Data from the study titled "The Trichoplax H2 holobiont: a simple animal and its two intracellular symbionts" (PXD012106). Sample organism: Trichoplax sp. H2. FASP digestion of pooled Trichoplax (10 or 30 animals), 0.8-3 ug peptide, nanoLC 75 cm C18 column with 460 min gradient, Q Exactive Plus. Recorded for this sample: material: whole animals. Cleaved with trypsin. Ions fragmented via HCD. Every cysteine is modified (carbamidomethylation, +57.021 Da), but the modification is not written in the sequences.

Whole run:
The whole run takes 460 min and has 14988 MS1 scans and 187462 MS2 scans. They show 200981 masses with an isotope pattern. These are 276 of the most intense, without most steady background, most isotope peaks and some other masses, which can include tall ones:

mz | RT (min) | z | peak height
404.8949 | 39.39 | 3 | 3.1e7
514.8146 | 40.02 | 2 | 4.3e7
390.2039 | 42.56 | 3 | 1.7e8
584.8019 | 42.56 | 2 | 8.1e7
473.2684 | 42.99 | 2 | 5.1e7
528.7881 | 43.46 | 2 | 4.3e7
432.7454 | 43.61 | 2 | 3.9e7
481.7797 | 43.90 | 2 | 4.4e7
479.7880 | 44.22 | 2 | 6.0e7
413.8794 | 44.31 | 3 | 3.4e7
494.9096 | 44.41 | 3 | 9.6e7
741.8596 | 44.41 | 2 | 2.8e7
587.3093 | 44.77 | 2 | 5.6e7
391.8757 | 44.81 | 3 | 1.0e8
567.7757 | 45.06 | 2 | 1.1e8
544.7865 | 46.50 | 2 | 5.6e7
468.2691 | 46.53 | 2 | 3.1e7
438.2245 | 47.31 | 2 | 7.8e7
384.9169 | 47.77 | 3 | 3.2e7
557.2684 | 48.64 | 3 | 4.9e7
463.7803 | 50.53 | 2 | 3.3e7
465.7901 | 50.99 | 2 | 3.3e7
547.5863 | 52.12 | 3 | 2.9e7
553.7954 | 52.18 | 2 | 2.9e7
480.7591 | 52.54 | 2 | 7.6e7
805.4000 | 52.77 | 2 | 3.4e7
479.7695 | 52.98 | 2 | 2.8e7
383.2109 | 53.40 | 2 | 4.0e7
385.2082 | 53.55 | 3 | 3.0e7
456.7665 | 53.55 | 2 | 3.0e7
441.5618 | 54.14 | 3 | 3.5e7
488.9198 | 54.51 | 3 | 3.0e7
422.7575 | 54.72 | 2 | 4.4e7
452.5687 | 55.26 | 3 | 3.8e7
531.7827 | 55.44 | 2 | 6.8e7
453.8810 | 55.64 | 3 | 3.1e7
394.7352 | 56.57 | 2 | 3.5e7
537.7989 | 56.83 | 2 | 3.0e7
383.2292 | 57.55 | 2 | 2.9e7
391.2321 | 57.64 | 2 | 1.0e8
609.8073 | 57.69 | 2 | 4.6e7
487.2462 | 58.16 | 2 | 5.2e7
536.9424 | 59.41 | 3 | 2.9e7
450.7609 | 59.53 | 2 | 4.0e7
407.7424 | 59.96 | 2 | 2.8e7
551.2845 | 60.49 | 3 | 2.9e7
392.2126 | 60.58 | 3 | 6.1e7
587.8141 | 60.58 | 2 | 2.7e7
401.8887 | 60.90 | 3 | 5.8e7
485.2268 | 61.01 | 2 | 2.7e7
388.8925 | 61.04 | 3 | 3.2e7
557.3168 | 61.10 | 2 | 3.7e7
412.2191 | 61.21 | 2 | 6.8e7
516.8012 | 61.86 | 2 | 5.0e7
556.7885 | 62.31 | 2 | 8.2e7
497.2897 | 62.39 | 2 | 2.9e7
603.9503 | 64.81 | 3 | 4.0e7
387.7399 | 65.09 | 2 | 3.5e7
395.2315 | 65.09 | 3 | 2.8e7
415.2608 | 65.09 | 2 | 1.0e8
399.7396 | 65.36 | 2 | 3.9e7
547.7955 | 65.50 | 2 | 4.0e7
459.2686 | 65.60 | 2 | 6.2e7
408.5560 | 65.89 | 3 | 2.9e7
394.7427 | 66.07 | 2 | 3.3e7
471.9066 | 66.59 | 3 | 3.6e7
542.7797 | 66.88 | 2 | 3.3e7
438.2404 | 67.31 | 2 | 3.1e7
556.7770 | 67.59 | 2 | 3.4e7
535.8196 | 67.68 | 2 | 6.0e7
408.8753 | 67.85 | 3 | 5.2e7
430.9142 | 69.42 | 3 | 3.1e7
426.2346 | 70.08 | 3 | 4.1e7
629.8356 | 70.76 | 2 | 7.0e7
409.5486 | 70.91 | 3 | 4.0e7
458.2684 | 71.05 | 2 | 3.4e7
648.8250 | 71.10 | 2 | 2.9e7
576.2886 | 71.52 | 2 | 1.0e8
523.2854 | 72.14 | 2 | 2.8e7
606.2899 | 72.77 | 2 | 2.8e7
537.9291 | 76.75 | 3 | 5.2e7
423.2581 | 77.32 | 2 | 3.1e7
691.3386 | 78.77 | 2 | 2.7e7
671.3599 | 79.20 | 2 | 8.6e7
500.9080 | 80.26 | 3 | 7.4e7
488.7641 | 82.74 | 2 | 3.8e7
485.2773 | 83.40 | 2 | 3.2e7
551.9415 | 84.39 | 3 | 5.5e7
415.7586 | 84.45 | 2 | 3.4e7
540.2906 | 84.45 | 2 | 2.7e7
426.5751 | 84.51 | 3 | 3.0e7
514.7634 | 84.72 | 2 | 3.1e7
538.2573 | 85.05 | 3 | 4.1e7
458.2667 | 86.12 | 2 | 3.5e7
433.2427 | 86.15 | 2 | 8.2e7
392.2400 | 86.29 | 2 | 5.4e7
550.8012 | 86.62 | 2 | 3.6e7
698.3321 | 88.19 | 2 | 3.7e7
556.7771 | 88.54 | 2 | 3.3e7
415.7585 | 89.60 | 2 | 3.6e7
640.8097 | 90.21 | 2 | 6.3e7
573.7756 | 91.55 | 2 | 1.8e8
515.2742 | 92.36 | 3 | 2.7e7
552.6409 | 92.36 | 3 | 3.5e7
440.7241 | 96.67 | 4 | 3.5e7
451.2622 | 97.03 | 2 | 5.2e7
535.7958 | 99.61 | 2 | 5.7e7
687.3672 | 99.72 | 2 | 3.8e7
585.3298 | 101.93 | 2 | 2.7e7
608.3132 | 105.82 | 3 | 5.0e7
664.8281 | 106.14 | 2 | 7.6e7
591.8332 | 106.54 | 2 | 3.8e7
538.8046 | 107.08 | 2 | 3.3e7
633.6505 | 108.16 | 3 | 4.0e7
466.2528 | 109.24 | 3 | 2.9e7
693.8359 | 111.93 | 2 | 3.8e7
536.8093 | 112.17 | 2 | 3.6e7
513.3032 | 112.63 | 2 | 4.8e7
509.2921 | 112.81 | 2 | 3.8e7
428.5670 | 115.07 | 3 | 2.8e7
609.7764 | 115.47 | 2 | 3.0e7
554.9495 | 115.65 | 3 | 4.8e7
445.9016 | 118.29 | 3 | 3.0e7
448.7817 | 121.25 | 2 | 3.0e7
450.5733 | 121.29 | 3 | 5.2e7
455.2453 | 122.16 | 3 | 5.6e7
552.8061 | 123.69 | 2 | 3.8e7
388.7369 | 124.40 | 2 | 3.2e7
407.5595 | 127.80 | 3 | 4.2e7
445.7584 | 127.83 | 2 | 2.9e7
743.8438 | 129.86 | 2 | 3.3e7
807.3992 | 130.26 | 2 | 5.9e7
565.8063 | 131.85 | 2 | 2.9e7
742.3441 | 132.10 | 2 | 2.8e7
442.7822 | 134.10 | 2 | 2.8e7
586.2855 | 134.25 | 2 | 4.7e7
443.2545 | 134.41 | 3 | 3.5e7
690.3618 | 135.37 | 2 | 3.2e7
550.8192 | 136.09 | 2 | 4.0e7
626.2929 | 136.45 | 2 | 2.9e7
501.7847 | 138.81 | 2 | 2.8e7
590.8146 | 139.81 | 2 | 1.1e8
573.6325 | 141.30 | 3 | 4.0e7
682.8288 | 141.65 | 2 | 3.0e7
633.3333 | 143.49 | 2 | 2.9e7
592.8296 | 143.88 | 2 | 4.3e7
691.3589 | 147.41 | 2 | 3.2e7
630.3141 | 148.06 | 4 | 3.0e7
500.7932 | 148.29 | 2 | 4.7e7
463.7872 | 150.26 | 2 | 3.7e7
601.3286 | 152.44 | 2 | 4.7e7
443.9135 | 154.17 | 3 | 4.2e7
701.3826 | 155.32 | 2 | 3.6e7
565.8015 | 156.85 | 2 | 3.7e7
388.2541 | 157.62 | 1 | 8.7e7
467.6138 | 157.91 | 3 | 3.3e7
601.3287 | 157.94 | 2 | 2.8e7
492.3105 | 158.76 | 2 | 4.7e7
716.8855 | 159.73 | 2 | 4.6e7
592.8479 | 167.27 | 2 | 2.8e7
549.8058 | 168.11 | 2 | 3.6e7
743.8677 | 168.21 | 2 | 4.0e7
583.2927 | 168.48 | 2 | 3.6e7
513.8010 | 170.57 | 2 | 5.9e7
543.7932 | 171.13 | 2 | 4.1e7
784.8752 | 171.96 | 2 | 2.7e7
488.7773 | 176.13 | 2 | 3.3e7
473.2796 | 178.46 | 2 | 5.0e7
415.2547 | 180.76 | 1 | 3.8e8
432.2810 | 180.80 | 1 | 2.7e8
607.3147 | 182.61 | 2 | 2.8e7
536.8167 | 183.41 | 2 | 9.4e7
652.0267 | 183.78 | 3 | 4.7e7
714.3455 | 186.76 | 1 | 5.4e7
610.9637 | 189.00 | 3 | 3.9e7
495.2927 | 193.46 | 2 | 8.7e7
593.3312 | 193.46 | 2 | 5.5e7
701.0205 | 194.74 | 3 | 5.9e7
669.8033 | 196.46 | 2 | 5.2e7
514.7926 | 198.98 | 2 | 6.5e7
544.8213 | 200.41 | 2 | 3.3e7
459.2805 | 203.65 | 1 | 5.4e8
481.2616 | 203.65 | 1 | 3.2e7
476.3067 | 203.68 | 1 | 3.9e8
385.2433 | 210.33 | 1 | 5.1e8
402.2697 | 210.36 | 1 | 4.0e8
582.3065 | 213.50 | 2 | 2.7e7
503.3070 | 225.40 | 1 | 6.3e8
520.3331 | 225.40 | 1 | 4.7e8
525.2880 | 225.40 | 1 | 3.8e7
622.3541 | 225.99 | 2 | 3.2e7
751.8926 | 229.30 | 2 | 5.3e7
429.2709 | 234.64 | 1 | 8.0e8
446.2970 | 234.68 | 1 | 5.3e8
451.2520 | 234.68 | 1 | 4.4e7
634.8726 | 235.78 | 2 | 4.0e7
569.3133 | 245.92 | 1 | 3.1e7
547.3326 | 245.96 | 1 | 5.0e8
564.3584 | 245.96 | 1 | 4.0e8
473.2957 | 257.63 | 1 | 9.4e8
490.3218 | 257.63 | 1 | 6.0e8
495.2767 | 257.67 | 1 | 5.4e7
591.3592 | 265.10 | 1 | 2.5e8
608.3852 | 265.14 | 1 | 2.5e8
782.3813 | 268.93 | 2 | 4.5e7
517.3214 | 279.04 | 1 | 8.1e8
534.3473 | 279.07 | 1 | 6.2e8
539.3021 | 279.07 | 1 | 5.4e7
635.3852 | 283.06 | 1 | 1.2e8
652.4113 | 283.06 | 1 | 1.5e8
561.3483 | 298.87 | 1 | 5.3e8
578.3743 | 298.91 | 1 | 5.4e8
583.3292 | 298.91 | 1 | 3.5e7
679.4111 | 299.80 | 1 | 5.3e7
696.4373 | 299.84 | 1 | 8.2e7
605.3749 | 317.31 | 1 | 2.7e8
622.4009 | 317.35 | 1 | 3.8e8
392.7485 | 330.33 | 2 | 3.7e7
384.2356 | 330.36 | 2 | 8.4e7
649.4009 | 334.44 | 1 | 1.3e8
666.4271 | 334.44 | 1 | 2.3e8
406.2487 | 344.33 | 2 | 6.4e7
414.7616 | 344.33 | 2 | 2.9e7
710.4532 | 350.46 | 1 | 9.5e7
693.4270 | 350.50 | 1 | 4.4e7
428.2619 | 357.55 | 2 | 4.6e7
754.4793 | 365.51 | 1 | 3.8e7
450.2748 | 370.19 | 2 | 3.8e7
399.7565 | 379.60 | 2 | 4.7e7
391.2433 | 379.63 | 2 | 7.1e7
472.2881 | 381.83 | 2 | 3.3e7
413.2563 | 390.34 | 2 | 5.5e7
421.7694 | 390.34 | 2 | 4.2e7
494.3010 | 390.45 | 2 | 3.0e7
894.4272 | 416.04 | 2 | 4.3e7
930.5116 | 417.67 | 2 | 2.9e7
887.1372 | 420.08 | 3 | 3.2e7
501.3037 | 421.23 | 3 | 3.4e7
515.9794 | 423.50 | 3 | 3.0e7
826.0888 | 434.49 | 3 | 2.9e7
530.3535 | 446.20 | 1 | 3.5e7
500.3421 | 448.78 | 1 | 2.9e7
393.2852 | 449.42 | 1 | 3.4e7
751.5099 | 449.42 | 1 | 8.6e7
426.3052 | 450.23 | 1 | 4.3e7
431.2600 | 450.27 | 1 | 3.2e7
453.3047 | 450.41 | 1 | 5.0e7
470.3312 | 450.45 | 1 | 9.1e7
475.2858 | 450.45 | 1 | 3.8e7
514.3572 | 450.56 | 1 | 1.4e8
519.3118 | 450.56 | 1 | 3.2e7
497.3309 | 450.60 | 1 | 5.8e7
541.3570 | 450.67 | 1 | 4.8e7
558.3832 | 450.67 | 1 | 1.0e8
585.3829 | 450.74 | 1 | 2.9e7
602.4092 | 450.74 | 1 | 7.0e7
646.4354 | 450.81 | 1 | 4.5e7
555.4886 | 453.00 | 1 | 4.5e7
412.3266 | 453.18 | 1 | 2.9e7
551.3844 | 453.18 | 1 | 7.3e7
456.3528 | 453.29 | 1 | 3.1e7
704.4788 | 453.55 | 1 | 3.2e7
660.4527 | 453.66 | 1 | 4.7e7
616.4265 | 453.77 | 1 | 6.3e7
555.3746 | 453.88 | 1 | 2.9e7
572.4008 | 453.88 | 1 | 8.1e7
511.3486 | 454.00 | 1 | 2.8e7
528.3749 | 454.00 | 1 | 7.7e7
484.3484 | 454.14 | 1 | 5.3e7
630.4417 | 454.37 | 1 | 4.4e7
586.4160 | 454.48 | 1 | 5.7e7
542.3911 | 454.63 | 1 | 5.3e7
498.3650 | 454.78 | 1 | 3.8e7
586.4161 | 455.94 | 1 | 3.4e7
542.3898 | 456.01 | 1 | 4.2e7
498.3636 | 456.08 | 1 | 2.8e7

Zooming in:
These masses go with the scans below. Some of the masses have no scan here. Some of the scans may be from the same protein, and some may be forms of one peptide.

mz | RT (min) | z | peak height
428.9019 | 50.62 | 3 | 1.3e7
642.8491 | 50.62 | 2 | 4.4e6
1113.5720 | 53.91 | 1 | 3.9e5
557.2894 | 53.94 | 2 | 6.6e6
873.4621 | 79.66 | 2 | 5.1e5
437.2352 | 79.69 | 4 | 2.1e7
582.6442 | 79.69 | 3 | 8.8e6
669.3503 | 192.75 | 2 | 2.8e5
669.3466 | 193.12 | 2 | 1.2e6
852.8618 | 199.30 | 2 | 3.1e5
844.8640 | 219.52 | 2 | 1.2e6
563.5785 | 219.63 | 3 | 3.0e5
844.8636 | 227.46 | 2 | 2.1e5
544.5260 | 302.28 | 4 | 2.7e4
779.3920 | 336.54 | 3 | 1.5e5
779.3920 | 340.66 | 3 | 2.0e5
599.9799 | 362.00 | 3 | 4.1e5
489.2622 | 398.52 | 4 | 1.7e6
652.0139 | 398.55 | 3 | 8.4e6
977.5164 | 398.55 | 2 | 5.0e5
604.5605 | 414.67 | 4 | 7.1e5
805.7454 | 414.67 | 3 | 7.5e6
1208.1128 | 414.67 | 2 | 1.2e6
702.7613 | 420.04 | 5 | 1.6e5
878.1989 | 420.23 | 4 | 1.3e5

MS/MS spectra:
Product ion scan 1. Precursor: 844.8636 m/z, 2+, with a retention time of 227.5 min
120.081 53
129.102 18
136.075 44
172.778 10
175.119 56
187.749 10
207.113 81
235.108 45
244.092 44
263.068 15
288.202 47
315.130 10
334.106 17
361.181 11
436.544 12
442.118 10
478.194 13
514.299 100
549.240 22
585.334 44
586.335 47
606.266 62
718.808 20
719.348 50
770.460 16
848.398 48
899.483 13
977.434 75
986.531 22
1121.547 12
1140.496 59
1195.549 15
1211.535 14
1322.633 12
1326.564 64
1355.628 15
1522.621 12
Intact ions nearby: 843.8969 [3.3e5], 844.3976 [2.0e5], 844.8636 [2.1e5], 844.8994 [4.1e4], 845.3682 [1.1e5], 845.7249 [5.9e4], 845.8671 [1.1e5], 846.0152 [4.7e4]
Peak labels:
175.119	y1
361.181	y3
606.266	y6
719.348	y7
848.398	y8
977.434	y9
1211.535	y11
1326.564	y12
235.108	b2
478.194	b4
1140.496	b10
718.808	y13-H2O++
207.113	a2
244.092	internal QD
315.130	internal QDA
120.081	F immonium
136.075	Y immonium
What it could be: {"SFQDAYEELGGMGER": "confident, 99%"}
Protein: Sodium/potassium-transporting ATPase subunit alpha (TRIADDRAFT_63163, B3RIH3, Trichoplax adhaerens)

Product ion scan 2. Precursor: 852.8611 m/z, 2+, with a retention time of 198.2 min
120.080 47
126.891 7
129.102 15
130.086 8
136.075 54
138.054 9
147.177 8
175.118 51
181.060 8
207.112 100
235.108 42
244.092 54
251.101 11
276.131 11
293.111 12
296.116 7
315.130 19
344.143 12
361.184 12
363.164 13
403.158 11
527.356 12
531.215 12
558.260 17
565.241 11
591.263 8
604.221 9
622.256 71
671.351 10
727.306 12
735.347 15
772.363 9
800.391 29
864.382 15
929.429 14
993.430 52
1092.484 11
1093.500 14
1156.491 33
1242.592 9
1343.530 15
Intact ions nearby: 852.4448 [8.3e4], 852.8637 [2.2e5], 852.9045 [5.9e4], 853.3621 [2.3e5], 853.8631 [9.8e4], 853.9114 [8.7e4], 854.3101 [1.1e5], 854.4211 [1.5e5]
Compared with scan 1, the neutral mass is about 15.99 Da heavier. Recurring here: that scan's b2, y1 and y3. Moved by the same mass: that scan's y6 to 622.256, y7 to 735.347, y8 to 864.382, y9 to 993.430.
Peak labels:
175.118	y1
361.184	y3
565.241	y5
622.256	y6
735.347	y7
864.382	y8
993.430	y9
1156.491	y10
235.108	b2
363.164	b3
558.260	y6-CH4SO
671.351	y7-CH4SO
800.391	y8-CH4SO
929.429	y9-CH4SO
727.306	y13-NH3++
531.215	b5-H2O
207.112	a2
244.092	internal QD
276.131	internal FQ
293.111	internal YE
315.130	internal QDA
120.080	F immonium
136.075	Y immonium
What it could be: {"SFQDAYEELGGM(ox)GER": "confident, 99%"}
Protein: Sodium/potassium-transporting ATPase subunit alpha (TRIADDRAFT_63163, B3RIH3, Trichoplax adhaerens)

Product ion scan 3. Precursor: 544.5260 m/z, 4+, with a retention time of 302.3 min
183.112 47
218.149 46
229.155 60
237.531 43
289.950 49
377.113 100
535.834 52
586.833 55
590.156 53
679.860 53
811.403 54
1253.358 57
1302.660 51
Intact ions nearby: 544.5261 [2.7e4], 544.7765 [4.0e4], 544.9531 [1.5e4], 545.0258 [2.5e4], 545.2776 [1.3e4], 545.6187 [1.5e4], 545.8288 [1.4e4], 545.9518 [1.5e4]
Peak labels:
586.833	y10++
679.860	y12++
377.113	b3
What it could be: {"CSEIVIDGEVRPLDDAMKK": "tentative, 60%"}
Protein: Sodium/potassium-transporting ATPase subunit alpha (TRIADDRAFT_63163, B3RIH3, Trichoplax adhaerens), if the peptide is right

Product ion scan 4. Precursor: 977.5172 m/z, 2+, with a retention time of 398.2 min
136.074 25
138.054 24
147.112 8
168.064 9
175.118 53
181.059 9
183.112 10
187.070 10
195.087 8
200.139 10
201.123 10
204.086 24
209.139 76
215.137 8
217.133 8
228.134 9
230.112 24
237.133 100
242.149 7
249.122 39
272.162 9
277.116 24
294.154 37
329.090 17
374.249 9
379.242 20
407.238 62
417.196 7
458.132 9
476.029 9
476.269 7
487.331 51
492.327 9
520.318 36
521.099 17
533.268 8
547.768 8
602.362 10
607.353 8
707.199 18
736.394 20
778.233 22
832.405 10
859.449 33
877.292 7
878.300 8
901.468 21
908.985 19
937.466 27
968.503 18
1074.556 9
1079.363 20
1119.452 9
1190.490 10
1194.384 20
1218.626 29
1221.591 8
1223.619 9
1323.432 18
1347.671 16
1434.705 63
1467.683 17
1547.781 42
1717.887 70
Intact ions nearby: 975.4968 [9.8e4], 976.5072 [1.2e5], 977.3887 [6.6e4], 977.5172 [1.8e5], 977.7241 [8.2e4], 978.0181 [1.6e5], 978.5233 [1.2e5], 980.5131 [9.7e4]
Peak labels:
175.118	y1
374.249	y3
487.331	y4
602.362	y5
1218.626	y11
1347.671	y12
1434.705	y13
1547.781	y14
1717.887	y16
859.449	y16++
908.985	y17++
237.133	b2
294.154	b3
407.238	b4
520.318	b5
607.353	b6
736.394	b7
1223.619	b12
1467.683	b14
209.139	a2
379.242	a4
492.327	a5
968.503	precursor-H2O++
183.112	internal IS-H2O
187.070	internal EG
200.139	internal AK
201.123	internal IS
215.137	internal TI
What it could be: {"HVGIISEGSETIEDIAKR": "confident, 99%"}
Protein: Sodium/potassium-transporting ATPase subunit alpha (TRIADDRAFT_63163, B3RIH3, Trichoplax adhaerens)

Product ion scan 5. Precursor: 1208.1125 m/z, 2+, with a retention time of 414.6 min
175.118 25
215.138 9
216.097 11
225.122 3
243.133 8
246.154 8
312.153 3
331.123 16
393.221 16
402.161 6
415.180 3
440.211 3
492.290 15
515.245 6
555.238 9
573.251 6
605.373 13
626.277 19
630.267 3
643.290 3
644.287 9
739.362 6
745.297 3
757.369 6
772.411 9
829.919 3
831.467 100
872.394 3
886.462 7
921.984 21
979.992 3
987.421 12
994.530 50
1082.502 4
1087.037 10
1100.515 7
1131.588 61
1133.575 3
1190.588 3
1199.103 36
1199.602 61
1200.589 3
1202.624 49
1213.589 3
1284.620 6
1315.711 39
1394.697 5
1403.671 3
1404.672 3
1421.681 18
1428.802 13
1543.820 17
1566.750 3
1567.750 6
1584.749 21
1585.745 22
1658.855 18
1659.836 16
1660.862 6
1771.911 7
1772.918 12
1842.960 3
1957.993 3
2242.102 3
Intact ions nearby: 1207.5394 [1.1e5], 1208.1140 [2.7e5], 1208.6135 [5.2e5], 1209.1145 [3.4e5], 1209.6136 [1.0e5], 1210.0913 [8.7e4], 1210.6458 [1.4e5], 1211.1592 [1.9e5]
Peak labels:
175.118	y1
246.154	y2
393.221	y3
492.290	y4
605.373	y5
831.467	y7
994.530	y8
1131.588	y9
1202.624	y10
1315.711	y11
1428.802	y12
1543.820	y13
772.411	y13++
1658.855	y14
829.919	y14++
1771.911	y15
886.462	y15++
1842.960	y16
921.984	y16++
1957.993	y17
1087.037	y19++
243.133	b2
573.251	b5
644.287	b6
757.369	b7
872.394	b8
987.421	b9
1100.515	b10
1213.589	b11
1284.620	b12
1421.681	b13
1584.749	b14
225.122	b2-H2O
312.153	b3-H2O
440.211	b4-H2O
555.238	b5-H2O
626.277	b6-H2O
739.362	b7-H2O
1082.502	b10-H2O
1403.671	b13-H2O
1404.672	b13-NH3
1566.750	b14-H2O
215.138	a2
1199.103	precursor-H2O++
1199.602	precursor-NH3++
216.097	internal SQ
331.123	internal SQD
402.161	internal SQDA
415.180	internal DALD
1567.750	b14-H2O isotope
1585.745	b14 isotope
1772.918	y15 isotope
What it could be: {"EISQDALDDILAHYPEIVFAR": "confident, 99%"}
Protein: Sodium/potassium-transporting ATPase subunit alpha (TRIADDRAFT_63163, B3RIH3, Trichoplax adhaerens)

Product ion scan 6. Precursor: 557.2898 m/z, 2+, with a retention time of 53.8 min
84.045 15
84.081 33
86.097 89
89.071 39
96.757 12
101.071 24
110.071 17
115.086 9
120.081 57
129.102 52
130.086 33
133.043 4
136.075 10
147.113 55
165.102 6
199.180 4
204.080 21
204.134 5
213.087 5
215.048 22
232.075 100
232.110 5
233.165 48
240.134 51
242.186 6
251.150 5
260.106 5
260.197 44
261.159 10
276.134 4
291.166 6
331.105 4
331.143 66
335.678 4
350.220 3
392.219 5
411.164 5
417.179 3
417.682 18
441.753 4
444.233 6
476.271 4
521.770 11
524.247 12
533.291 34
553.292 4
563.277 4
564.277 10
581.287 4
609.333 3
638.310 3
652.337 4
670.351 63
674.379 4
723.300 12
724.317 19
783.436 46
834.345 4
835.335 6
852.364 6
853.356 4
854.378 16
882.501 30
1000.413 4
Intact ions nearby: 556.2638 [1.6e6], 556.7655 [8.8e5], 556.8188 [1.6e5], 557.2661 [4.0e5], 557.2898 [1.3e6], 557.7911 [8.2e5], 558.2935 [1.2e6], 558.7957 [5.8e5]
Peak labels:
147.113	y1
260.197	y2
476.271	y4
533.291	y5
670.351	y6
335.678	y6++
783.436	y7
392.219	y7++
882.501	y8
441.753	y8++
521.770	y9++
232.075	b2
331.143	b3
444.233	b4
581.287	b5
638.310	b6
854.378	b8
129.102	y1-H2O
130.086	y1-NH3
242.186	y2-H2O
652.337	y6-H2O
563.277	b5-H2O
204.080	a2
553.292	a5
232.110	internal CV-CO
251.150	internal IH
260.106	internal CV
350.220	internal VIH
411.164	internal HGSE
84.045	E-H2O immonium
84.081	K-NH3 immonium
86.097	L/I immonium
110.071	H immonium
133.043	C(cam) immonium
What it could be: {"ACVIHGSELK": "confident, 99%"}
Protein: Sodium/potassium-transporting ATPase subunit alpha (TRIADDRAFT_63163, B3RIH3, Trichoplax adhaerens)

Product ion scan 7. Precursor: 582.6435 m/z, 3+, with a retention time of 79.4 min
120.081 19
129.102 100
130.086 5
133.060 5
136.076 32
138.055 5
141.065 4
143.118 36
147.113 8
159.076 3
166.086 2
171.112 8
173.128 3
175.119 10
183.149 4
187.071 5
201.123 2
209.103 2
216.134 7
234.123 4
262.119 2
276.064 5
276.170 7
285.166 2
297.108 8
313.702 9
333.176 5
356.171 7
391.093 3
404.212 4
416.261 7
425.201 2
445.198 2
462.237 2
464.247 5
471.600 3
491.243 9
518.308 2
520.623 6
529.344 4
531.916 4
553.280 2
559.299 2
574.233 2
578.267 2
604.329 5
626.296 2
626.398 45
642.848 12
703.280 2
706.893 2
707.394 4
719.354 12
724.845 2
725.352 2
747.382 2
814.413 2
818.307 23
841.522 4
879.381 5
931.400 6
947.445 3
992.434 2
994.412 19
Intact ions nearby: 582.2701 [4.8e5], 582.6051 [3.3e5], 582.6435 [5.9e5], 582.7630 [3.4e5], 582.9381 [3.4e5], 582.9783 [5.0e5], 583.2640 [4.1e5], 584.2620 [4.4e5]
Peak labels:
175.119	y1
416.261	y3
529.344	y4
626.398	y5
313.702	y5++
841.522	y7
642.848	y11++
706.893	y12++
471.600	y12+++
520.623	y13+++
187.071	b2
462.237	b4
992.434	b9
285.166	y2-H2O
159.076	a2
120.081	F immonium
What it could be: {"ADFKADQESKPILQR": "confident, 99%"}
Protein: Sodium/potassium-transporting ATPase subunit alpha (TRIADDRAFT_63163, B3RIH3, Trichoplax adhaerens)
Probably co-isolated: GIDCDISAGEK [z=2] - y1 147.113, b2 171.112, y3 333.176, y4 404.212, y5 491.243, y6 604.329, y7 719.354, y8 879.381, y9 994.412

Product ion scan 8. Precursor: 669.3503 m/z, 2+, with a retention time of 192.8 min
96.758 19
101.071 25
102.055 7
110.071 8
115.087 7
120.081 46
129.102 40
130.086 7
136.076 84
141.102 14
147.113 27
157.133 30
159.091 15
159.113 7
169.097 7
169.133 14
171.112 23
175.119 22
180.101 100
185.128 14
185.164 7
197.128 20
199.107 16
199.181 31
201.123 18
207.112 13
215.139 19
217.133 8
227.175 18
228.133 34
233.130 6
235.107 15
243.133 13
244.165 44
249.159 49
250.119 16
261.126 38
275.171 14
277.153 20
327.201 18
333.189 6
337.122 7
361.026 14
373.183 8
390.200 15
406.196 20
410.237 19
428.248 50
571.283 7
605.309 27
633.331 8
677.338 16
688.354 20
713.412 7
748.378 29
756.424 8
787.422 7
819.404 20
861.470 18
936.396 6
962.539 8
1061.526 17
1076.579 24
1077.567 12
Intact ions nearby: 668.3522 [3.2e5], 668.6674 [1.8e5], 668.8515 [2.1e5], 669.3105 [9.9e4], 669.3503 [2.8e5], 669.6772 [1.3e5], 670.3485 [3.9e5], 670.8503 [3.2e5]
Peak labels:
175.119	y1
677.338	y7
748.378	y8
819.404	y9
1061.526	y11
277.153	b2
406.196	b3
249.159	a2
228.133	internal VAG
102.055	E immonium
136.076	Y immonium
What it could be: {"YIELAAGSVAGMR": "confident, 99%"}
Protein: Sodium/potassium-transporting ATPase subunit alpha (TRIADDRAFT_63163, B3RIH3, Trichoplax adhaerens)

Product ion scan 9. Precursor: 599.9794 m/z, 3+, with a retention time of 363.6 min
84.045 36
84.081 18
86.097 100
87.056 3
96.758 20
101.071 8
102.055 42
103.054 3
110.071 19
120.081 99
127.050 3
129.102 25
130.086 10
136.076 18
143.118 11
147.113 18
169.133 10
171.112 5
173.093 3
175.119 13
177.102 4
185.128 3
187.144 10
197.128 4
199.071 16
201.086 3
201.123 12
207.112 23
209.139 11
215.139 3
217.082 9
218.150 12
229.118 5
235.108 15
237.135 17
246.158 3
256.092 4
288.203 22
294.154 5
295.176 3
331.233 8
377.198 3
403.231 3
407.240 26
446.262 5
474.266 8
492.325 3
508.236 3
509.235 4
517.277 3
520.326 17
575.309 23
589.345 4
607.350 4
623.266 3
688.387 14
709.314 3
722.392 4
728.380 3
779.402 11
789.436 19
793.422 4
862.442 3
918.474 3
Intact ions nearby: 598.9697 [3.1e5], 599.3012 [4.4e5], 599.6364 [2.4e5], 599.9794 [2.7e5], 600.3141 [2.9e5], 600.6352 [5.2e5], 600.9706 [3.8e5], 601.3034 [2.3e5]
Against scan 4, the neutral mass is about 156.10 Da lighter. Recurring here: scan 4's b2, b3, b4, b5 and b6. Shifted by that mass: scan 4's y3 to 218.150 (y2 here), y4 to 331.233 (y3 here), y5 to 446.262 (y4 here).
Peak labels:
147.113	y1
218.150	y2
331.233	y3
446.262	y4
575.309	y5
688.387	y6
789.436	y7
918.474	y8
237.135	b2
294.154	b3
407.240	b4
520.326	b5
607.350	b6
793.422	b8
129.102	y1-H2O
130.086	y1-NH3
201.123	y2-NH3
589.345	b6-H2O
295.176	b6-H2O++
862.442	b9-H2O
209.139	a2
492.325	a5
143.118	internal GI-CO
171.112	internal GI
185.128	internal IA
187.144	internal TI-CO
197.128	internal TI-H2O
199.071	internal SE-H2O
215.139	internal TI
217.082	internal SE
229.118	internal DI
84.045	E-H2O immonium
84.081	K-NH3 immonium
86.097	L/I immonium
102.055	E immonium
110.071	H immonium
What it could be: {"HVGIISEGSETIEDIAK": "confident, 99%"}
Protein: Sodium/potassium-transporting ATPase subunit alpha (TRIADDRAFT_63163, B3RIH3, Trichoplax adhaerens)

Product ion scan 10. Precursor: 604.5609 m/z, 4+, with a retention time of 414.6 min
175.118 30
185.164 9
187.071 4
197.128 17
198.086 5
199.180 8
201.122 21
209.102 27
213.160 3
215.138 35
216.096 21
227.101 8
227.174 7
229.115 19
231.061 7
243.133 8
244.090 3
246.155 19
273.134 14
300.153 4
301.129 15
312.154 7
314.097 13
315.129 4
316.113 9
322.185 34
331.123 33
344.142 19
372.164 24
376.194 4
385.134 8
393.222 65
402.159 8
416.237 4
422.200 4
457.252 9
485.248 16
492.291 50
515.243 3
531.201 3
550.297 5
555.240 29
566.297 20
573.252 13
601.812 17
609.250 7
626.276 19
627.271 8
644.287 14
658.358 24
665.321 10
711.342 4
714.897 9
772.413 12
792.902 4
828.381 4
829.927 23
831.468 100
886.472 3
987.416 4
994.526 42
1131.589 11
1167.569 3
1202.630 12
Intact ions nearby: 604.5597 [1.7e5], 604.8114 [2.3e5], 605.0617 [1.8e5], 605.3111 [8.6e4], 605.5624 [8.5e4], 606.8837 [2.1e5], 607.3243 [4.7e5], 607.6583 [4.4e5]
The same neutral mass as scan 5, in a different charge state and at about the same time. Shared peaks include scan 5's y4, y7, y8, y9, y10, y13++, y14++ and y15++.
Peak labels:
175.118	y1
246.155	y2
393.222	y3
492.291	y4
831.468	y7
416.237	y7++
994.526	y8
1131.589	y9
566.297	y9++
1202.630	y10
601.812	y10++
658.358	y11++
714.897	y12++
772.413	y13++
829.927	y14++
886.472	y15++
243.133	b2
573.252	b5
644.287	b6
987.416	b9
711.342	b13++
376.194	y3-NH3
312.154	b3-H2O
555.240	b5-H2O
626.276	b6-H2O
215.138	a2
185.164	internal IV-CO
187.071	internal DA
198.086	internal SQ-H2O
199.180	internal IL-CO
201.122	internal IS
209.102	internal AH
213.160	internal IV
216.096	internal SQ
227.101	internal PE
227.174	internal IL
229.115	internal LD
231.061	internal DD
244.090	internal QD
273.134	internal HY-CO
300.153	internal DAL
301.129	internal HY
315.129	internal QDA
322.185	internal LAH
331.123	internal SQD
344.142	internal LDD
372.164	internal AHY
402.159	internal SQDA
485.248	internal LAHY
What it could be: {"EISQDALDDILAHYPEIVFAR": "confident, 99%"}
Protein: Sodium/potassium-transporting ATPase subunit alpha (TRIADDRAFT_63163, B3RIH3, Trichoplax adhaerens)

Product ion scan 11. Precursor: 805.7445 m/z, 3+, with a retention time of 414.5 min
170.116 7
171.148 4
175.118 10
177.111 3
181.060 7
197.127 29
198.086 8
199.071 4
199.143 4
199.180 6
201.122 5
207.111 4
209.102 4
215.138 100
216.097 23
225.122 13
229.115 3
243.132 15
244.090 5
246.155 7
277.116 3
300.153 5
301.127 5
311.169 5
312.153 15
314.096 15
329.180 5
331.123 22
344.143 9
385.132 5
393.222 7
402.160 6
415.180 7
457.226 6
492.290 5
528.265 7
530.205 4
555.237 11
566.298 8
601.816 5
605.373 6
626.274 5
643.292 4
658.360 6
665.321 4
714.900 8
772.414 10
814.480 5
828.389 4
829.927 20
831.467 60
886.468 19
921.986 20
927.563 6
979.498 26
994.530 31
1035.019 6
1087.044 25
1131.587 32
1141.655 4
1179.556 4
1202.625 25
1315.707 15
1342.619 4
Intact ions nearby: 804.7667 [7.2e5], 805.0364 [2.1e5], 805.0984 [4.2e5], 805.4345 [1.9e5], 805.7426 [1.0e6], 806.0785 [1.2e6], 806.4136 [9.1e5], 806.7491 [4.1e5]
Same neutral mass as scan 5, in a different charge state and at about the same time. Shared peaks include scan 5's y9, y10, y11, y13++, y14++, y15++, y16++ and y19++.
Peak labels:
175.118	y1
246.155	y2
393.222	y3
492.290	y4
605.373	y5
831.467	y7
994.530	y8
1131.587	y9
566.298	y9++
1202.625	y10
601.816	y10++
1315.707	y11
658.360	y11++
714.900	y12++
772.414	y13++
829.927	y14++
886.468	y15++
921.986	y16++
979.498	y17++
1087.044	y19++
243.132	b2
1035.019	y18-NH3++
225.122	b2-H2O
312.153	b3-H2O
555.237	b5-H2O
626.274	b6-H2O
215.138	a2
198.086	internal SQ-H2O
201.122	internal IS
209.102	internal AH
216.097	internal SQ
229.115	internal LD
244.090	internal QD
300.153	internal DAL
301.127	internal HY
311.169	internal ISQ-H2O
329.180	internal ISQ
331.123	internal SQD
344.143	internal LDD
402.160	internal SQDA
415.180	internal DALD
457.226	internal LDDI
What it could be: {"EISQDALDDILAHYPEIVFAR": "confident, 99%"}
Protein: Sodium/potassium-transporting ATPase subunit alpha (TRIADDRAFT_63163, B3RIH3, Trichoplax adhaerens)

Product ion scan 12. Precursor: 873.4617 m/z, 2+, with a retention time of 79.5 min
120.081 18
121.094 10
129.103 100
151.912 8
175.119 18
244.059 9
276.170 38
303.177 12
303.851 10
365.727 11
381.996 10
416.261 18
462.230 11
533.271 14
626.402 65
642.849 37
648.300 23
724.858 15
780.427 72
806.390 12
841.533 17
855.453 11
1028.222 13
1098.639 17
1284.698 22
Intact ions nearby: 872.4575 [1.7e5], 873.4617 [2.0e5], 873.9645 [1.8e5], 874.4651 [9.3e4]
Same neutral mass as scan 7, at another charge and at about the same time. Recurring here: scan 7's b4, y1, y3, y5, y7 and y11++.
Peak labels:
175.119	y1
303.177	y2
416.261	y3
626.402	y5
841.533	y7
1098.639	y9
1284.698	y11
642.849	y11++
780.427	y13++
462.230	b4
533.271	b5
648.300	b6
276.170	internal FK
120.081	F immonium
What it could be: {"ADFKADQESKPILQR": "confident, 99%"}
Protein: Sodium/potassium-transporting ATPase subunit alpha (TRIADDRAFT_63163, B3RIH3, Trichoplax adhaerens)

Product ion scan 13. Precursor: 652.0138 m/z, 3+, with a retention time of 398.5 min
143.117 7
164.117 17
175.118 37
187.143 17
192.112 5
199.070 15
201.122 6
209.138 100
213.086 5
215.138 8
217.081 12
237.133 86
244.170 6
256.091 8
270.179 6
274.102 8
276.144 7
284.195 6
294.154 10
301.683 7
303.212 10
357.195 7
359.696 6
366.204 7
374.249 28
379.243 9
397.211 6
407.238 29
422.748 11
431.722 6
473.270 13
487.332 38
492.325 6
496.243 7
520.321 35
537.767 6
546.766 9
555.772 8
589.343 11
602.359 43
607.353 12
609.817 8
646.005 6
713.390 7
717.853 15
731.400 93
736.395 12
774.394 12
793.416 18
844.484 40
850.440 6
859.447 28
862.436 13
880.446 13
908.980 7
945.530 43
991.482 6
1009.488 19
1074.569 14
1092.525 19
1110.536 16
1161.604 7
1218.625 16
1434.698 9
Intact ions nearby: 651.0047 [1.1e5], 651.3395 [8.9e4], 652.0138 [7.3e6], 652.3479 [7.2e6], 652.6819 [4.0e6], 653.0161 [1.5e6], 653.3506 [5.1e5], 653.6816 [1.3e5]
The same neutral mass as scan 4, at another charge and at about the same time. Recurring here: that scan's y1, y3, y4, y5, y11, y13, y16++ and y17++.
Peak labels:
175.118	y1
303.212	y2
374.249	y3
487.332	y4
244.170	y4++
602.359	y5
301.683	y5++
731.400	y6
366.204	y6++
844.484	y7
422.748	y7++
945.530	y8
473.270	y8++
1074.569	y9
1161.604	y10
1218.625	y11
609.817	y11++
1434.698	y13
717.853	y13++
774.394	y14++
859.447	y16++
908.980	y17++
237.133	b2
294.154	b3
407.238	b4
520.321	b5
607.353	b6
736.395	b7
793.416	b8
397.211	b8++
880.446	b9
1009.488	b10
1110.536	b11
555.772	b11++
713.390	y6-H2O
357.195	y6-H2O++
850.440	y16-H2O++
276.144	b3-H2O
589.343	b6-H2O
359.696	b7-H2O++
862.436	b9-H2O
431.722	b9-H2O++
991.482	b10-H2O
496.243	b10-H2O++
1092.525	b11-H2O
546.766	b11-H2O++
209.138	a2
379.243	a4
492.325	a5
646.005	precursor-H2O+++
187.143	internal TI-CO
199.070	internal SE-H2O
201.122	internal IS
215.138	internal TI
217.081	internal SE
256.091	internal SEG-H2O
270.179	internal VGI
274.102	internal SEG
284.195	internal GII
What it could be: {"HVGIISEGSETIEDIAKR": "confident, 99%"}
Protein: Sodium/potassium-transporting ATPase subunit alpha (TRIADDRAFT_63163, B3RIH3, Trichoplax adhaerens)

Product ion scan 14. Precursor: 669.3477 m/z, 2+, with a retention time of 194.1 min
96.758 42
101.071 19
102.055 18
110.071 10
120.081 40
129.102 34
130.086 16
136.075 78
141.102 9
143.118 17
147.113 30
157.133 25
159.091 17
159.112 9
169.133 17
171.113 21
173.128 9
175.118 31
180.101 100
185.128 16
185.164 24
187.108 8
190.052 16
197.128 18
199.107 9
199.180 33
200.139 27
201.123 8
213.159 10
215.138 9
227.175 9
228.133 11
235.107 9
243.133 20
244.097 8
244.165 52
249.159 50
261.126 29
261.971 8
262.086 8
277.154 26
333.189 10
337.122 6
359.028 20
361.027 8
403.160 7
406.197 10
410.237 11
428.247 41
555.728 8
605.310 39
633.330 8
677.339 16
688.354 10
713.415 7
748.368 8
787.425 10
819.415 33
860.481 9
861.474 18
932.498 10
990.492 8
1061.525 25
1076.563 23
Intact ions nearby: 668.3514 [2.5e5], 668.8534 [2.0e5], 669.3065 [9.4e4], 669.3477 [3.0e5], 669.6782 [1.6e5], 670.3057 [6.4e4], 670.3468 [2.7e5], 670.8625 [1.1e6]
Same precursor as scan 8. Shared peaks include scan 8's b2, b3, y1, y7, y8, y9 and y11.
Peak labels:
175.118	y1
677.339	y7
748.368	y8
819.415	y9
932.498	y10
1061.525	y11
277.154	b2
406.197	b3
249.159	a2
228.133	internal VAG
102.055	E immonium
136.075	Y immonium
What it could be: {"YIELAAGSVAGMR": "confident, 99%"}
Protein: Sodium/potassium-transporting ATPase subunit alpha (TRIADDRAFT_63163, B3RIH3, Trichoplax adhaerens)

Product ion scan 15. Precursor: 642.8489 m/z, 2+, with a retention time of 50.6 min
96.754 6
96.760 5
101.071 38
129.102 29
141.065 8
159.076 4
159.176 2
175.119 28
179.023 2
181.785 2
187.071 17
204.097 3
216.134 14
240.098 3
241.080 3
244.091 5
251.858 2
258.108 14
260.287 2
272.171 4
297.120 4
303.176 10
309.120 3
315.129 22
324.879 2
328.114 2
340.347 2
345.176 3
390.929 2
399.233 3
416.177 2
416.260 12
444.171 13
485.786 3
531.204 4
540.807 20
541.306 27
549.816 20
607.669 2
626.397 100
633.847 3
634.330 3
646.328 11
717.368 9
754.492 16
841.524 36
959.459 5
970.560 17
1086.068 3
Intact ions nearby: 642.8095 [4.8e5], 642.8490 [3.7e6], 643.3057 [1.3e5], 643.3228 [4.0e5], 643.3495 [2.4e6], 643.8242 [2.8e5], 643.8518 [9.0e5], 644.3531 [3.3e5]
Relative to scan 7, the neutral mass is about 461.23 Da lighter. Shared peaks include that scan's b2, y1, y3, y5 and y7. Moved by the same mass: that scan's b9 to 531.204 (b5 here).
Peak labels:
175.119	y1
303.176	y2
416.260	y3
626.397	y5
754.492	y6
841.524	y7
970.560	y8
485.786	y8++
549.816	y9++
187.071	b2
315.129	b3
444.171	b4
531.204	b5
399.233	y3-NH3
540.807	y9-H2O++
541.306	y9-NH3++
297.120	b3-H2O
159.076	a2
416.177	a4
633.847	precursor-H2O++
634.330	precursor-NH3++
216.134	internal SK
240.098	internal QE-H2O
244.091	internal DQ
258.108	internal QE
345.176	internal ESK
101.071	Q immonium
What it could be: {"ADQESKPILQR": "confident, 99%"}
Protein: Sodium/potassium-transporting ATPase subunit alpha (TRIADDRAFT_63163, B3RIH3, Trichoplax adhaerens)

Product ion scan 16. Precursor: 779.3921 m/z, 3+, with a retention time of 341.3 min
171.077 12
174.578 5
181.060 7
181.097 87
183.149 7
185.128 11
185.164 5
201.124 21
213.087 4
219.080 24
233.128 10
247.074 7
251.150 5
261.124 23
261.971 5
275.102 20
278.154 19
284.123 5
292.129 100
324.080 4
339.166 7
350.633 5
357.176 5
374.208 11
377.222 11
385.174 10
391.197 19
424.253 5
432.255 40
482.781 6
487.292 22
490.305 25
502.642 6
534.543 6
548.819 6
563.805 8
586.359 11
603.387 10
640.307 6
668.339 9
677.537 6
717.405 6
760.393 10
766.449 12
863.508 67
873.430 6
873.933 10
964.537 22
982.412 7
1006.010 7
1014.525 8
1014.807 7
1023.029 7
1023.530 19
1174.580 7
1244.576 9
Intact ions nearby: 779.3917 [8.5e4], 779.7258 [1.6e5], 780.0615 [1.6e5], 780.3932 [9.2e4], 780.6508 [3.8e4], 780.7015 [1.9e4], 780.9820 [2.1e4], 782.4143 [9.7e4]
Peak labels:
278.154	y2
377.222	y3
490.305	y4
603.387	y5
766.449	y6
863.508	y7
432.255	y7++
964.537	y8
482.781	y8++
873.430	y15++
1023.029	y18++
292.129	b2
391.197	b3
1244.576	b11
261.124	y2-NH3
586.359	y5-NH3
1014.525	y18-NH3++
275.102	b2-NH3
201.124	internal SI
251.150	internal IH
374.208	internal PYI
487.292	internal PYIL
717.405	internal PYILVM
873.933	y15++ isotope
What it could be: {"YQVSIHTNEDGQTPYILVMK": "confident, 99%"}
Protein: Sodium/potassium-transporting ATPase subunit alpha (TRIADDRAFT_63163, B3RIH3, Trichoplax adhaerens)

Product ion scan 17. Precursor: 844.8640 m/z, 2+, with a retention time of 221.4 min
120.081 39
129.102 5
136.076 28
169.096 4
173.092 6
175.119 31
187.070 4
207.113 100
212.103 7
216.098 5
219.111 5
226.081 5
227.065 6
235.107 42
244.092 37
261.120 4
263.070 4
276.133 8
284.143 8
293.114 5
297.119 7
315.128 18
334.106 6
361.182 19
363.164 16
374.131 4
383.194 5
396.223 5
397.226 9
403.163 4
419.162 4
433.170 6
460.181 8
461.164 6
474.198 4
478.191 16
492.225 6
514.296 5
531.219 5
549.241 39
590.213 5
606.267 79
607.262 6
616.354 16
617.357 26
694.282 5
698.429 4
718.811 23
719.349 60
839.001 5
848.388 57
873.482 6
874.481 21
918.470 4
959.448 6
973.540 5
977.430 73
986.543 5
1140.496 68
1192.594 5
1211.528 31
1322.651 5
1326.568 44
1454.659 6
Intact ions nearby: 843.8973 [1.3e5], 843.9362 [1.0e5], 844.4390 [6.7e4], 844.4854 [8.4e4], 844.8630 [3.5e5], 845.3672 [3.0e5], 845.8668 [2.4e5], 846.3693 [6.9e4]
The same precursor as scan 1, but 6 min earlier. The peaks in common include scan 1's y1, y3, y6, y7, y8, y9, y11 and y12.
Peak labels:
175.119	y1
361.182	y3
492.225	y4
606.267	y6
719.349	y7
848.388	y8
977.430	y9
1211.528	y11
1326.568	y12
235.107	b2
363.164	b3
478.191	b4
549.241	b5
1140.496	b10
718.811	y13-H2O++
460.181	b4-H2O
461.164	b4-NH3
531.219	b5-H2O
694.282	b6-H2O
207.113	a2
187.070	internal DA
216.098	internal QD-CO
244.092	internal QD
276.133	internal FQ
293.114	internal YE
315.128	internal QDA
120.081	F immonium
136.076	Y immonium
What it could be: {"SFQDAYEELGGMGER": "confident, 99%"}
Protein: Sodium/potassium-transporting ATPase subunit alpha (TRIADDRAFT_63163, B3RIH3, Trichoplax adhaerens)

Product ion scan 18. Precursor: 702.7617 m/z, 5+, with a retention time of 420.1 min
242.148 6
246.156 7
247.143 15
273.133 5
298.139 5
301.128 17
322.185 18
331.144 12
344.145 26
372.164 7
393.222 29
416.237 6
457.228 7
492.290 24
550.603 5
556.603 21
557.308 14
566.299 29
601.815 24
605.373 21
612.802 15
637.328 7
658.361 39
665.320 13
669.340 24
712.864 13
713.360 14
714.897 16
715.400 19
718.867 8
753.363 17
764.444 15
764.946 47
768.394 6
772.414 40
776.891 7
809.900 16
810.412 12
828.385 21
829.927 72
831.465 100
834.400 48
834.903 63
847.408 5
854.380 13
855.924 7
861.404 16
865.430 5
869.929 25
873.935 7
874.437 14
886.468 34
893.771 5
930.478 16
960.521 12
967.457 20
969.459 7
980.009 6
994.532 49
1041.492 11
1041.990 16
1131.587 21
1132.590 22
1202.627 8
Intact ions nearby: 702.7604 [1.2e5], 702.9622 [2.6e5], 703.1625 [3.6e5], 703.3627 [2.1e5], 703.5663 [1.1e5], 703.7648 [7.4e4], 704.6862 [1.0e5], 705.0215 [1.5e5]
Against scan 10, this peptide measures about 1094.56 Da heavier. The peaks in common include scan 10's y9++, y10, y10++, y11++, y12++, y13++, y14++ and y15++.
Peak labels:
246.156	y2
393.222	y3
492.290	y4
605.373	y5
831.465	y7
416.237	y7++
994.532	y8
1131.587	y9
566.299	y9++
1202.627	y10
601.815	y10++
658.361	y11++
714.897	y12++
772.414	y13++
829.927	y14++
886.468	y15++
331.144	b3
854.380	b8
967.457	b9
612.802	b11++
669.340	b12++
712.864	b13++
776.891	b14++
834.400	b15++
556.603	b15+++
869.929	b16++
1041.492	b19++
893.771	b24+++
861.404	b16-NH3++
247.143	internal VF
273.133	internal HY-CO
301.128	internal HY
322.185	internal LAH
344.145	internal LDD
372.164	internal AHY
457.228	internal LDDI
713.360	b13++ isotope
715.400	y12++ isotope
834.903	b15++ isotope
1041.990	b19++ isotope
1132.590	y9 isotope
What it could be: {"ACVIHGSELKEISQDALDDILAHYPEIVFAR": "confident, 99%"}
Protein: Sodium/potassium-transporting ATPase subunit alpha (TRIADDRAFT_63163, B3RIH3, Trichoplax adhaerens)

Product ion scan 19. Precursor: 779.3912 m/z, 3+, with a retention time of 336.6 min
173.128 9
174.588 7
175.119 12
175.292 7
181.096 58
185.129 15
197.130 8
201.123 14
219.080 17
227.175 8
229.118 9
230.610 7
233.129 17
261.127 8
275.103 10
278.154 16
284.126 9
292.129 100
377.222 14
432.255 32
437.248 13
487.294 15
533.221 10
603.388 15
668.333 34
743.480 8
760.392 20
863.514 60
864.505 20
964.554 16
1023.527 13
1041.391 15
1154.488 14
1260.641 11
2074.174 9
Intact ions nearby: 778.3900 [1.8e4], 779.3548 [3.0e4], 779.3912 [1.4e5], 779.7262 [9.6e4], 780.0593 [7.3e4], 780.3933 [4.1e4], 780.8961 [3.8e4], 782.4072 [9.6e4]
The same precursor as scan 16, but 5 min earlier. The peaks in common include that scan's b2, y2, y3, y5, y7, y7++ and y8.
Peak labels:
278.154	y2
377.222	y3
603.388	y5
863.514	y7
432.255	y7++
964.554	y8
292.129	b2
261.127	y2-NH3
275.103	b2-NH3
173.128	internal SI-CO
201.123	internal SI
227.175	internal IL
437.248	internal VSIH
487.294	internal PYIL
What it could be: {"YQVSIHTNEDGQTPYILVMK": "fairly confident, 90%"}
Protein: Sodium/potassium-transporting ATPase subunit alpha (TRIADDRAFT_63163, B3RIH3, Trichoplax adhaerens)

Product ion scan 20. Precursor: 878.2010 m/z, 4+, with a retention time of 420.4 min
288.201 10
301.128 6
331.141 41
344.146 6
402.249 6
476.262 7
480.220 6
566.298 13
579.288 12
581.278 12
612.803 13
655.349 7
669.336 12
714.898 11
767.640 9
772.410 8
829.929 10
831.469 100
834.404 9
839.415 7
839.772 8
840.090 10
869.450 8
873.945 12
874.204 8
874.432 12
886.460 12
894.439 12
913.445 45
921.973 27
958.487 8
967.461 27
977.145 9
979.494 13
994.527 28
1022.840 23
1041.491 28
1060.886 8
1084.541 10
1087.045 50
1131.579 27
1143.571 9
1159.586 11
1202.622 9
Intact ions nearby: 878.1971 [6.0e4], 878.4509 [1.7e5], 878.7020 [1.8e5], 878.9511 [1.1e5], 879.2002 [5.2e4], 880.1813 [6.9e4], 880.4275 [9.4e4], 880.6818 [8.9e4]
Same neutral mass as scan 18, at another charge and at about the same time. Shared peaks include that scan's y8, y9, y9++, y10, y12++, y13++, y14++ and y15++.
Peak labels:
831.469	y7
994.527	y8
1131.579	y9
566.298	y9++
1202.622	y10
714.898	y12++
772.410	y13++
829.929	y14++
886.460	y15++
921.973	y16++
979.494	y17++
1087.045	y19++
1143.571	y20++
977.145	y26+++
1022.840	y27+++
331.141	b3
581.278	b5
967.461	b9
612.803	b11++
669.336	b12++
834.404	b15++
1041.491	b19++
839.415	b23+++
873.945	precursor-NH3++++
301.128	internal HY
874.204	precursor-NH3++++ isotope
What it could be: {"ACVIHGSELKEISQDALDDILAHYPEIVFAR": "confident, 99%"}
Protein: Sodium/potassium-transporting ATPase subunit alpha (TRIADDRAFT_63163, B3RIH3, Trichoplax adhaerens)

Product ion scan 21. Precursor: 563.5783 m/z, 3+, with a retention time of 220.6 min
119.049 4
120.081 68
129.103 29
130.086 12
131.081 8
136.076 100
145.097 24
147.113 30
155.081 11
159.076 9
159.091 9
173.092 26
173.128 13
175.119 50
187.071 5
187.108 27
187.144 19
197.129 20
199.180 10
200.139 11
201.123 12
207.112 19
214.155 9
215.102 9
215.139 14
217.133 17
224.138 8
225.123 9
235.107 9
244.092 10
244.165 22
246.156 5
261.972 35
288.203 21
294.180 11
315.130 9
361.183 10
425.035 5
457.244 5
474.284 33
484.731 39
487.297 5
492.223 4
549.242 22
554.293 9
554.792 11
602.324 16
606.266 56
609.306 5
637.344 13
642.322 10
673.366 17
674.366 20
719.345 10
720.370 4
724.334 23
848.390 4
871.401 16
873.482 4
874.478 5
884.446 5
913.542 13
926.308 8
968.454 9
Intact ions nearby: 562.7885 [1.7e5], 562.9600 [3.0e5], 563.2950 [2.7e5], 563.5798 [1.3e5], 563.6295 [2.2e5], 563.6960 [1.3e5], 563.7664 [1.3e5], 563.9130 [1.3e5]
Same neutral mass as scan 17, in a different charge state. The peaks in common include that scan's b2, y1, y3, y4, y6, y7 and y8.
Peak labels:
175.119	y1
361.183	y3
492.223	y4
549.242	y5
606.266	y6
719.345	y7
848.390	y8
235.107	b2
207.112	a2
315.130	internal QDA
120.081	F immonium
136.076	Y immonium
What it could be: {"SFQDAYEELGGMGER": "confident, 99%"}
Protein: Sodium/potassium-transporting ATPase subunit alpha (TRIADDRAFT_63163, B3RIH3, Trichoplax adhaerens)

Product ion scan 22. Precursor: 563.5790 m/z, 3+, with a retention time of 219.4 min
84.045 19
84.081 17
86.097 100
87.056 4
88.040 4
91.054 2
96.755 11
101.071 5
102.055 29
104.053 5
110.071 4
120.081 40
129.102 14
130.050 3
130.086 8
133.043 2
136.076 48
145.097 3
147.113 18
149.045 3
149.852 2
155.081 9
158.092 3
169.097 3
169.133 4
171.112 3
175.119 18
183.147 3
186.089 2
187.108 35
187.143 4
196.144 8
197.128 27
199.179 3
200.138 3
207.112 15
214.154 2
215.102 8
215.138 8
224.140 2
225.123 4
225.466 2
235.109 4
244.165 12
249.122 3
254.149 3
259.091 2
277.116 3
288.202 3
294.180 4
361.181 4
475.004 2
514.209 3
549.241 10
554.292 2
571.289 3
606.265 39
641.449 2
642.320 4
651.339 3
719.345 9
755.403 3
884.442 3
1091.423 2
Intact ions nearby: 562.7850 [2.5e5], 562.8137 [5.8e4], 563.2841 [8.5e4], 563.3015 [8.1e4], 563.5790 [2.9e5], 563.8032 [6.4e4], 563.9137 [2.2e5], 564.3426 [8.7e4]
The same neutral mass as scan 17, at another charge, but 2 min earlier. Shared peaks include that scan's b2, b5, y1, y3, y6 and y7.
Peak labels:
175.119	y1
361.181	y3
606.265	y6
719.345	y7
235.109	b2
549.241	b5
158.092	y1-NH3
207.112	a2
171.112	internal LG
259.091	internal EE
84.045	E-H2O immonium
86.097	L/I immonium
88.040	D immonium
101.071	Q immonium
102.055	E immonium
104.053	M immonium
120.081	F immonium
136.076	Y immonium
What it could be: {"SFQDAYEELGGMGER": "fairly confident, 90%"}
Protein: Sodium/potassium-transporting ATPase subunit alpha (TRIADDRAFT_63163, B3RIH3, Trichoplax adhaerens)

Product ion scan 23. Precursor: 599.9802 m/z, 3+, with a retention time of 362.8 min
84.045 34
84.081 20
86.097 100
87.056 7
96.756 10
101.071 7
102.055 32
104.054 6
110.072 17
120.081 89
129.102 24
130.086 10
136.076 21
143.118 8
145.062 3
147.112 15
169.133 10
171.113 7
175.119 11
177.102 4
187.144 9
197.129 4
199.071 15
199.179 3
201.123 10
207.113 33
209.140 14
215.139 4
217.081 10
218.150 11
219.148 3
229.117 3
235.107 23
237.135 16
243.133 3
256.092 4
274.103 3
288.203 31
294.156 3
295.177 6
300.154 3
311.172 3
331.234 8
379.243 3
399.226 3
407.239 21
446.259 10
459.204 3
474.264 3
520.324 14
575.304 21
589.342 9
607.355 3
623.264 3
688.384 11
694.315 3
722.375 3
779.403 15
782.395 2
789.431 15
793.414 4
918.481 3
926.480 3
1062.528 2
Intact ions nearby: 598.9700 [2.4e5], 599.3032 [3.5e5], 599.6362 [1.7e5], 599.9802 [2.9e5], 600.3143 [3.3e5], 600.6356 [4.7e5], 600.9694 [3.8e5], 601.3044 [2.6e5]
The same precursor as scan 9. Recurring here: scan 9's y1, y2, y3, y4, y5, y6, y7 and y8.
Peak labels:
147.112	y1
218.150	y2
331.234	y3
446.259	y4
575.304	y5
688.384	y6
789.431	y7
918.481	y8
1062.528	y10
237.135	b2
294.156	b3
407.239	b4
520.324	b5
607.355	b6
793.414	b8
129.102	y1-H2O
130.086	y1-NH3
201.123	y2-NH3
589.342	b6-H2O
295.177	b6-H2O++
209.140	a2
379.243	a4
256.092	internal SEG-H2O
274.103	internal SEG
300.154	internal DIA
459.204	internal TIED
84.045	E-H2O immonium
84.081	K-NH3 immonium
86.097	L/I immonium
102.055	E immonium
110.072	H immonium
What it could be: {"HVGIISEGSETIEDIAK": "confident, 99%"}
Protein: Sodium/potassium-transporting ATPase subunit alpha (TRIADDRAFT_63163, B3RIH3, Trichoplax adhaerens)

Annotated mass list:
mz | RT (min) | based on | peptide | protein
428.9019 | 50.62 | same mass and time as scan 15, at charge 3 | ADQESKPILQR | Sodium/potassium-transporting ATPase subunit alpha (B3RIH3)
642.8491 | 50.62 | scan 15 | ADQESKPILQR | Sodium/potassium-transporting ATPase subunit alpha (B3RIH3)
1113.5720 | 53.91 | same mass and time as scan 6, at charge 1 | ACVIHGSELK | Sodium/potassium-transporting ATPase subunit alpha (B3RIH3)
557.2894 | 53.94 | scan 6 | ACVIHGSELK | Sodium/potassium-transporting ATPase subunit alpha (B3RIH3)
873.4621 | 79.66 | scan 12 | ADFKADQESKPILQR | Sodium/potassium-transporting ATPase subunit alpha (B3RIH3)
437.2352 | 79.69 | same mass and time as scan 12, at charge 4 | ADFKADQESKPILQR | Sodium/potassium-transporting ATPase subunit alpha (B3RIH3)
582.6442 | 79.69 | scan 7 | ADFKADQESKPILQR | Sodium/potassium-transporting ATPase subunit alpha (B3RIH3)
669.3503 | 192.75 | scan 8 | YIELAAGSVAGMR | Sodium/potassium-transporting ATPase subunit alpha (B3RIH3)
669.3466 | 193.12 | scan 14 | YIELAAGSVAGMR | Sodium/potassium-transporting ATPase subunit alpha (B3RIH3)
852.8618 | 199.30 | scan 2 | SFQDAYEELGGM(ox)GER | Sodium/potassium-transporting ATPase subunit alpha (B3RIH3)
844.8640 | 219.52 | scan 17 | SFQDAYEELGGMGER | Sodium/potassium-transporting ATPase subunit alpha (B3RIH3)
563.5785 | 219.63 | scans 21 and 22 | SFQDAYEELGGMGER | Sodium/potassium-transporting ATPase subunit alpha (B3RIH3)
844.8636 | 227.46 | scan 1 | SFQDAYEELGGMGER | Sodium/potassium-transporting ATPase subunit alpha (B3RIH3)
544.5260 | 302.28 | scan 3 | CSEIVIDGEVRPLDDAMKK (uncertain) | Sodium/potassium-transporting ATPase subunit alpha (B3RIH3), if the peptide is right
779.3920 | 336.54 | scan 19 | YQVSIHTNEDGQTPYILVMK | Sodium/potassium-transporting ATPase subunit alpha (B3RIH3)
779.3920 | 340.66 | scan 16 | YQVSIHTNEDGQTPYILVMK | Sodium/potassium-transporting ATPase subunit alpha (B3RIH3)
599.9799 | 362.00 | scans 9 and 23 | HVGIISEGSETIEDIAK | Sodium/potassium-transporting ATPase subunit alpha (B3RIH3)
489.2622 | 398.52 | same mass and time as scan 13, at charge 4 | HVGIISEGSETIEDIAKR | Sodium/potassium-transporting ATPase subunit alpha (B3RIH3)
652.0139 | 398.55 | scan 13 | HVGIISEGSETIEDIAKR | Sodium/potassium-transporting ATPase subunit alpha (B3RIH3)
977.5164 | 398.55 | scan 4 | HVGIISEGSETIEDIAKR | Sodium/potassium-transporting ATPase subunit alpha (B3RIH3)
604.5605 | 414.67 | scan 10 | EISQDALDDILAHYPEIVFAR | Sodium/potassium-transporting ATPase subunit alpha (B3RIH3)
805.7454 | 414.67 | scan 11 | EISQDALDDILAHYPEIVFAR | Sodium/potassium-transporting ATPase subunit alpha (B3RIH3)
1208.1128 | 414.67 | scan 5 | EISQDALDDILAHYPEIVFAR | Sodium/potassium-transporting ATPase subunit alpha (B3RIH3)
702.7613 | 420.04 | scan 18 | ACVIHGSELKEISQDALDDILAHYPEIVFAR | Sodium/potassium-transporting ATPase subunit alpha (B3RIH3)
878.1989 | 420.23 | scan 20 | ACVIHGSELKEISQDALDDILAHYPEIVFAR | Sodium/potassium-transporting ATPase subunit alpha (B3RIH3)

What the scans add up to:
- Scans 1, 2, 4, 5, 6, 7, 8, 9, 10, 11, 12, 13, 14, 15, 16, 17, 18, 19, 20, 21, 22 and 23: 10 peptides of Sodium/potassium-transporting ATPase subunit alpha (TRIADDRAFT_63163, B3RIH3, Trichoplax adhaerens). These scans cover residues 399-413, 427-439, 456-475, 504-518, 597-614 and 629-659 of its 991 residues. Scan 3 may belong here too.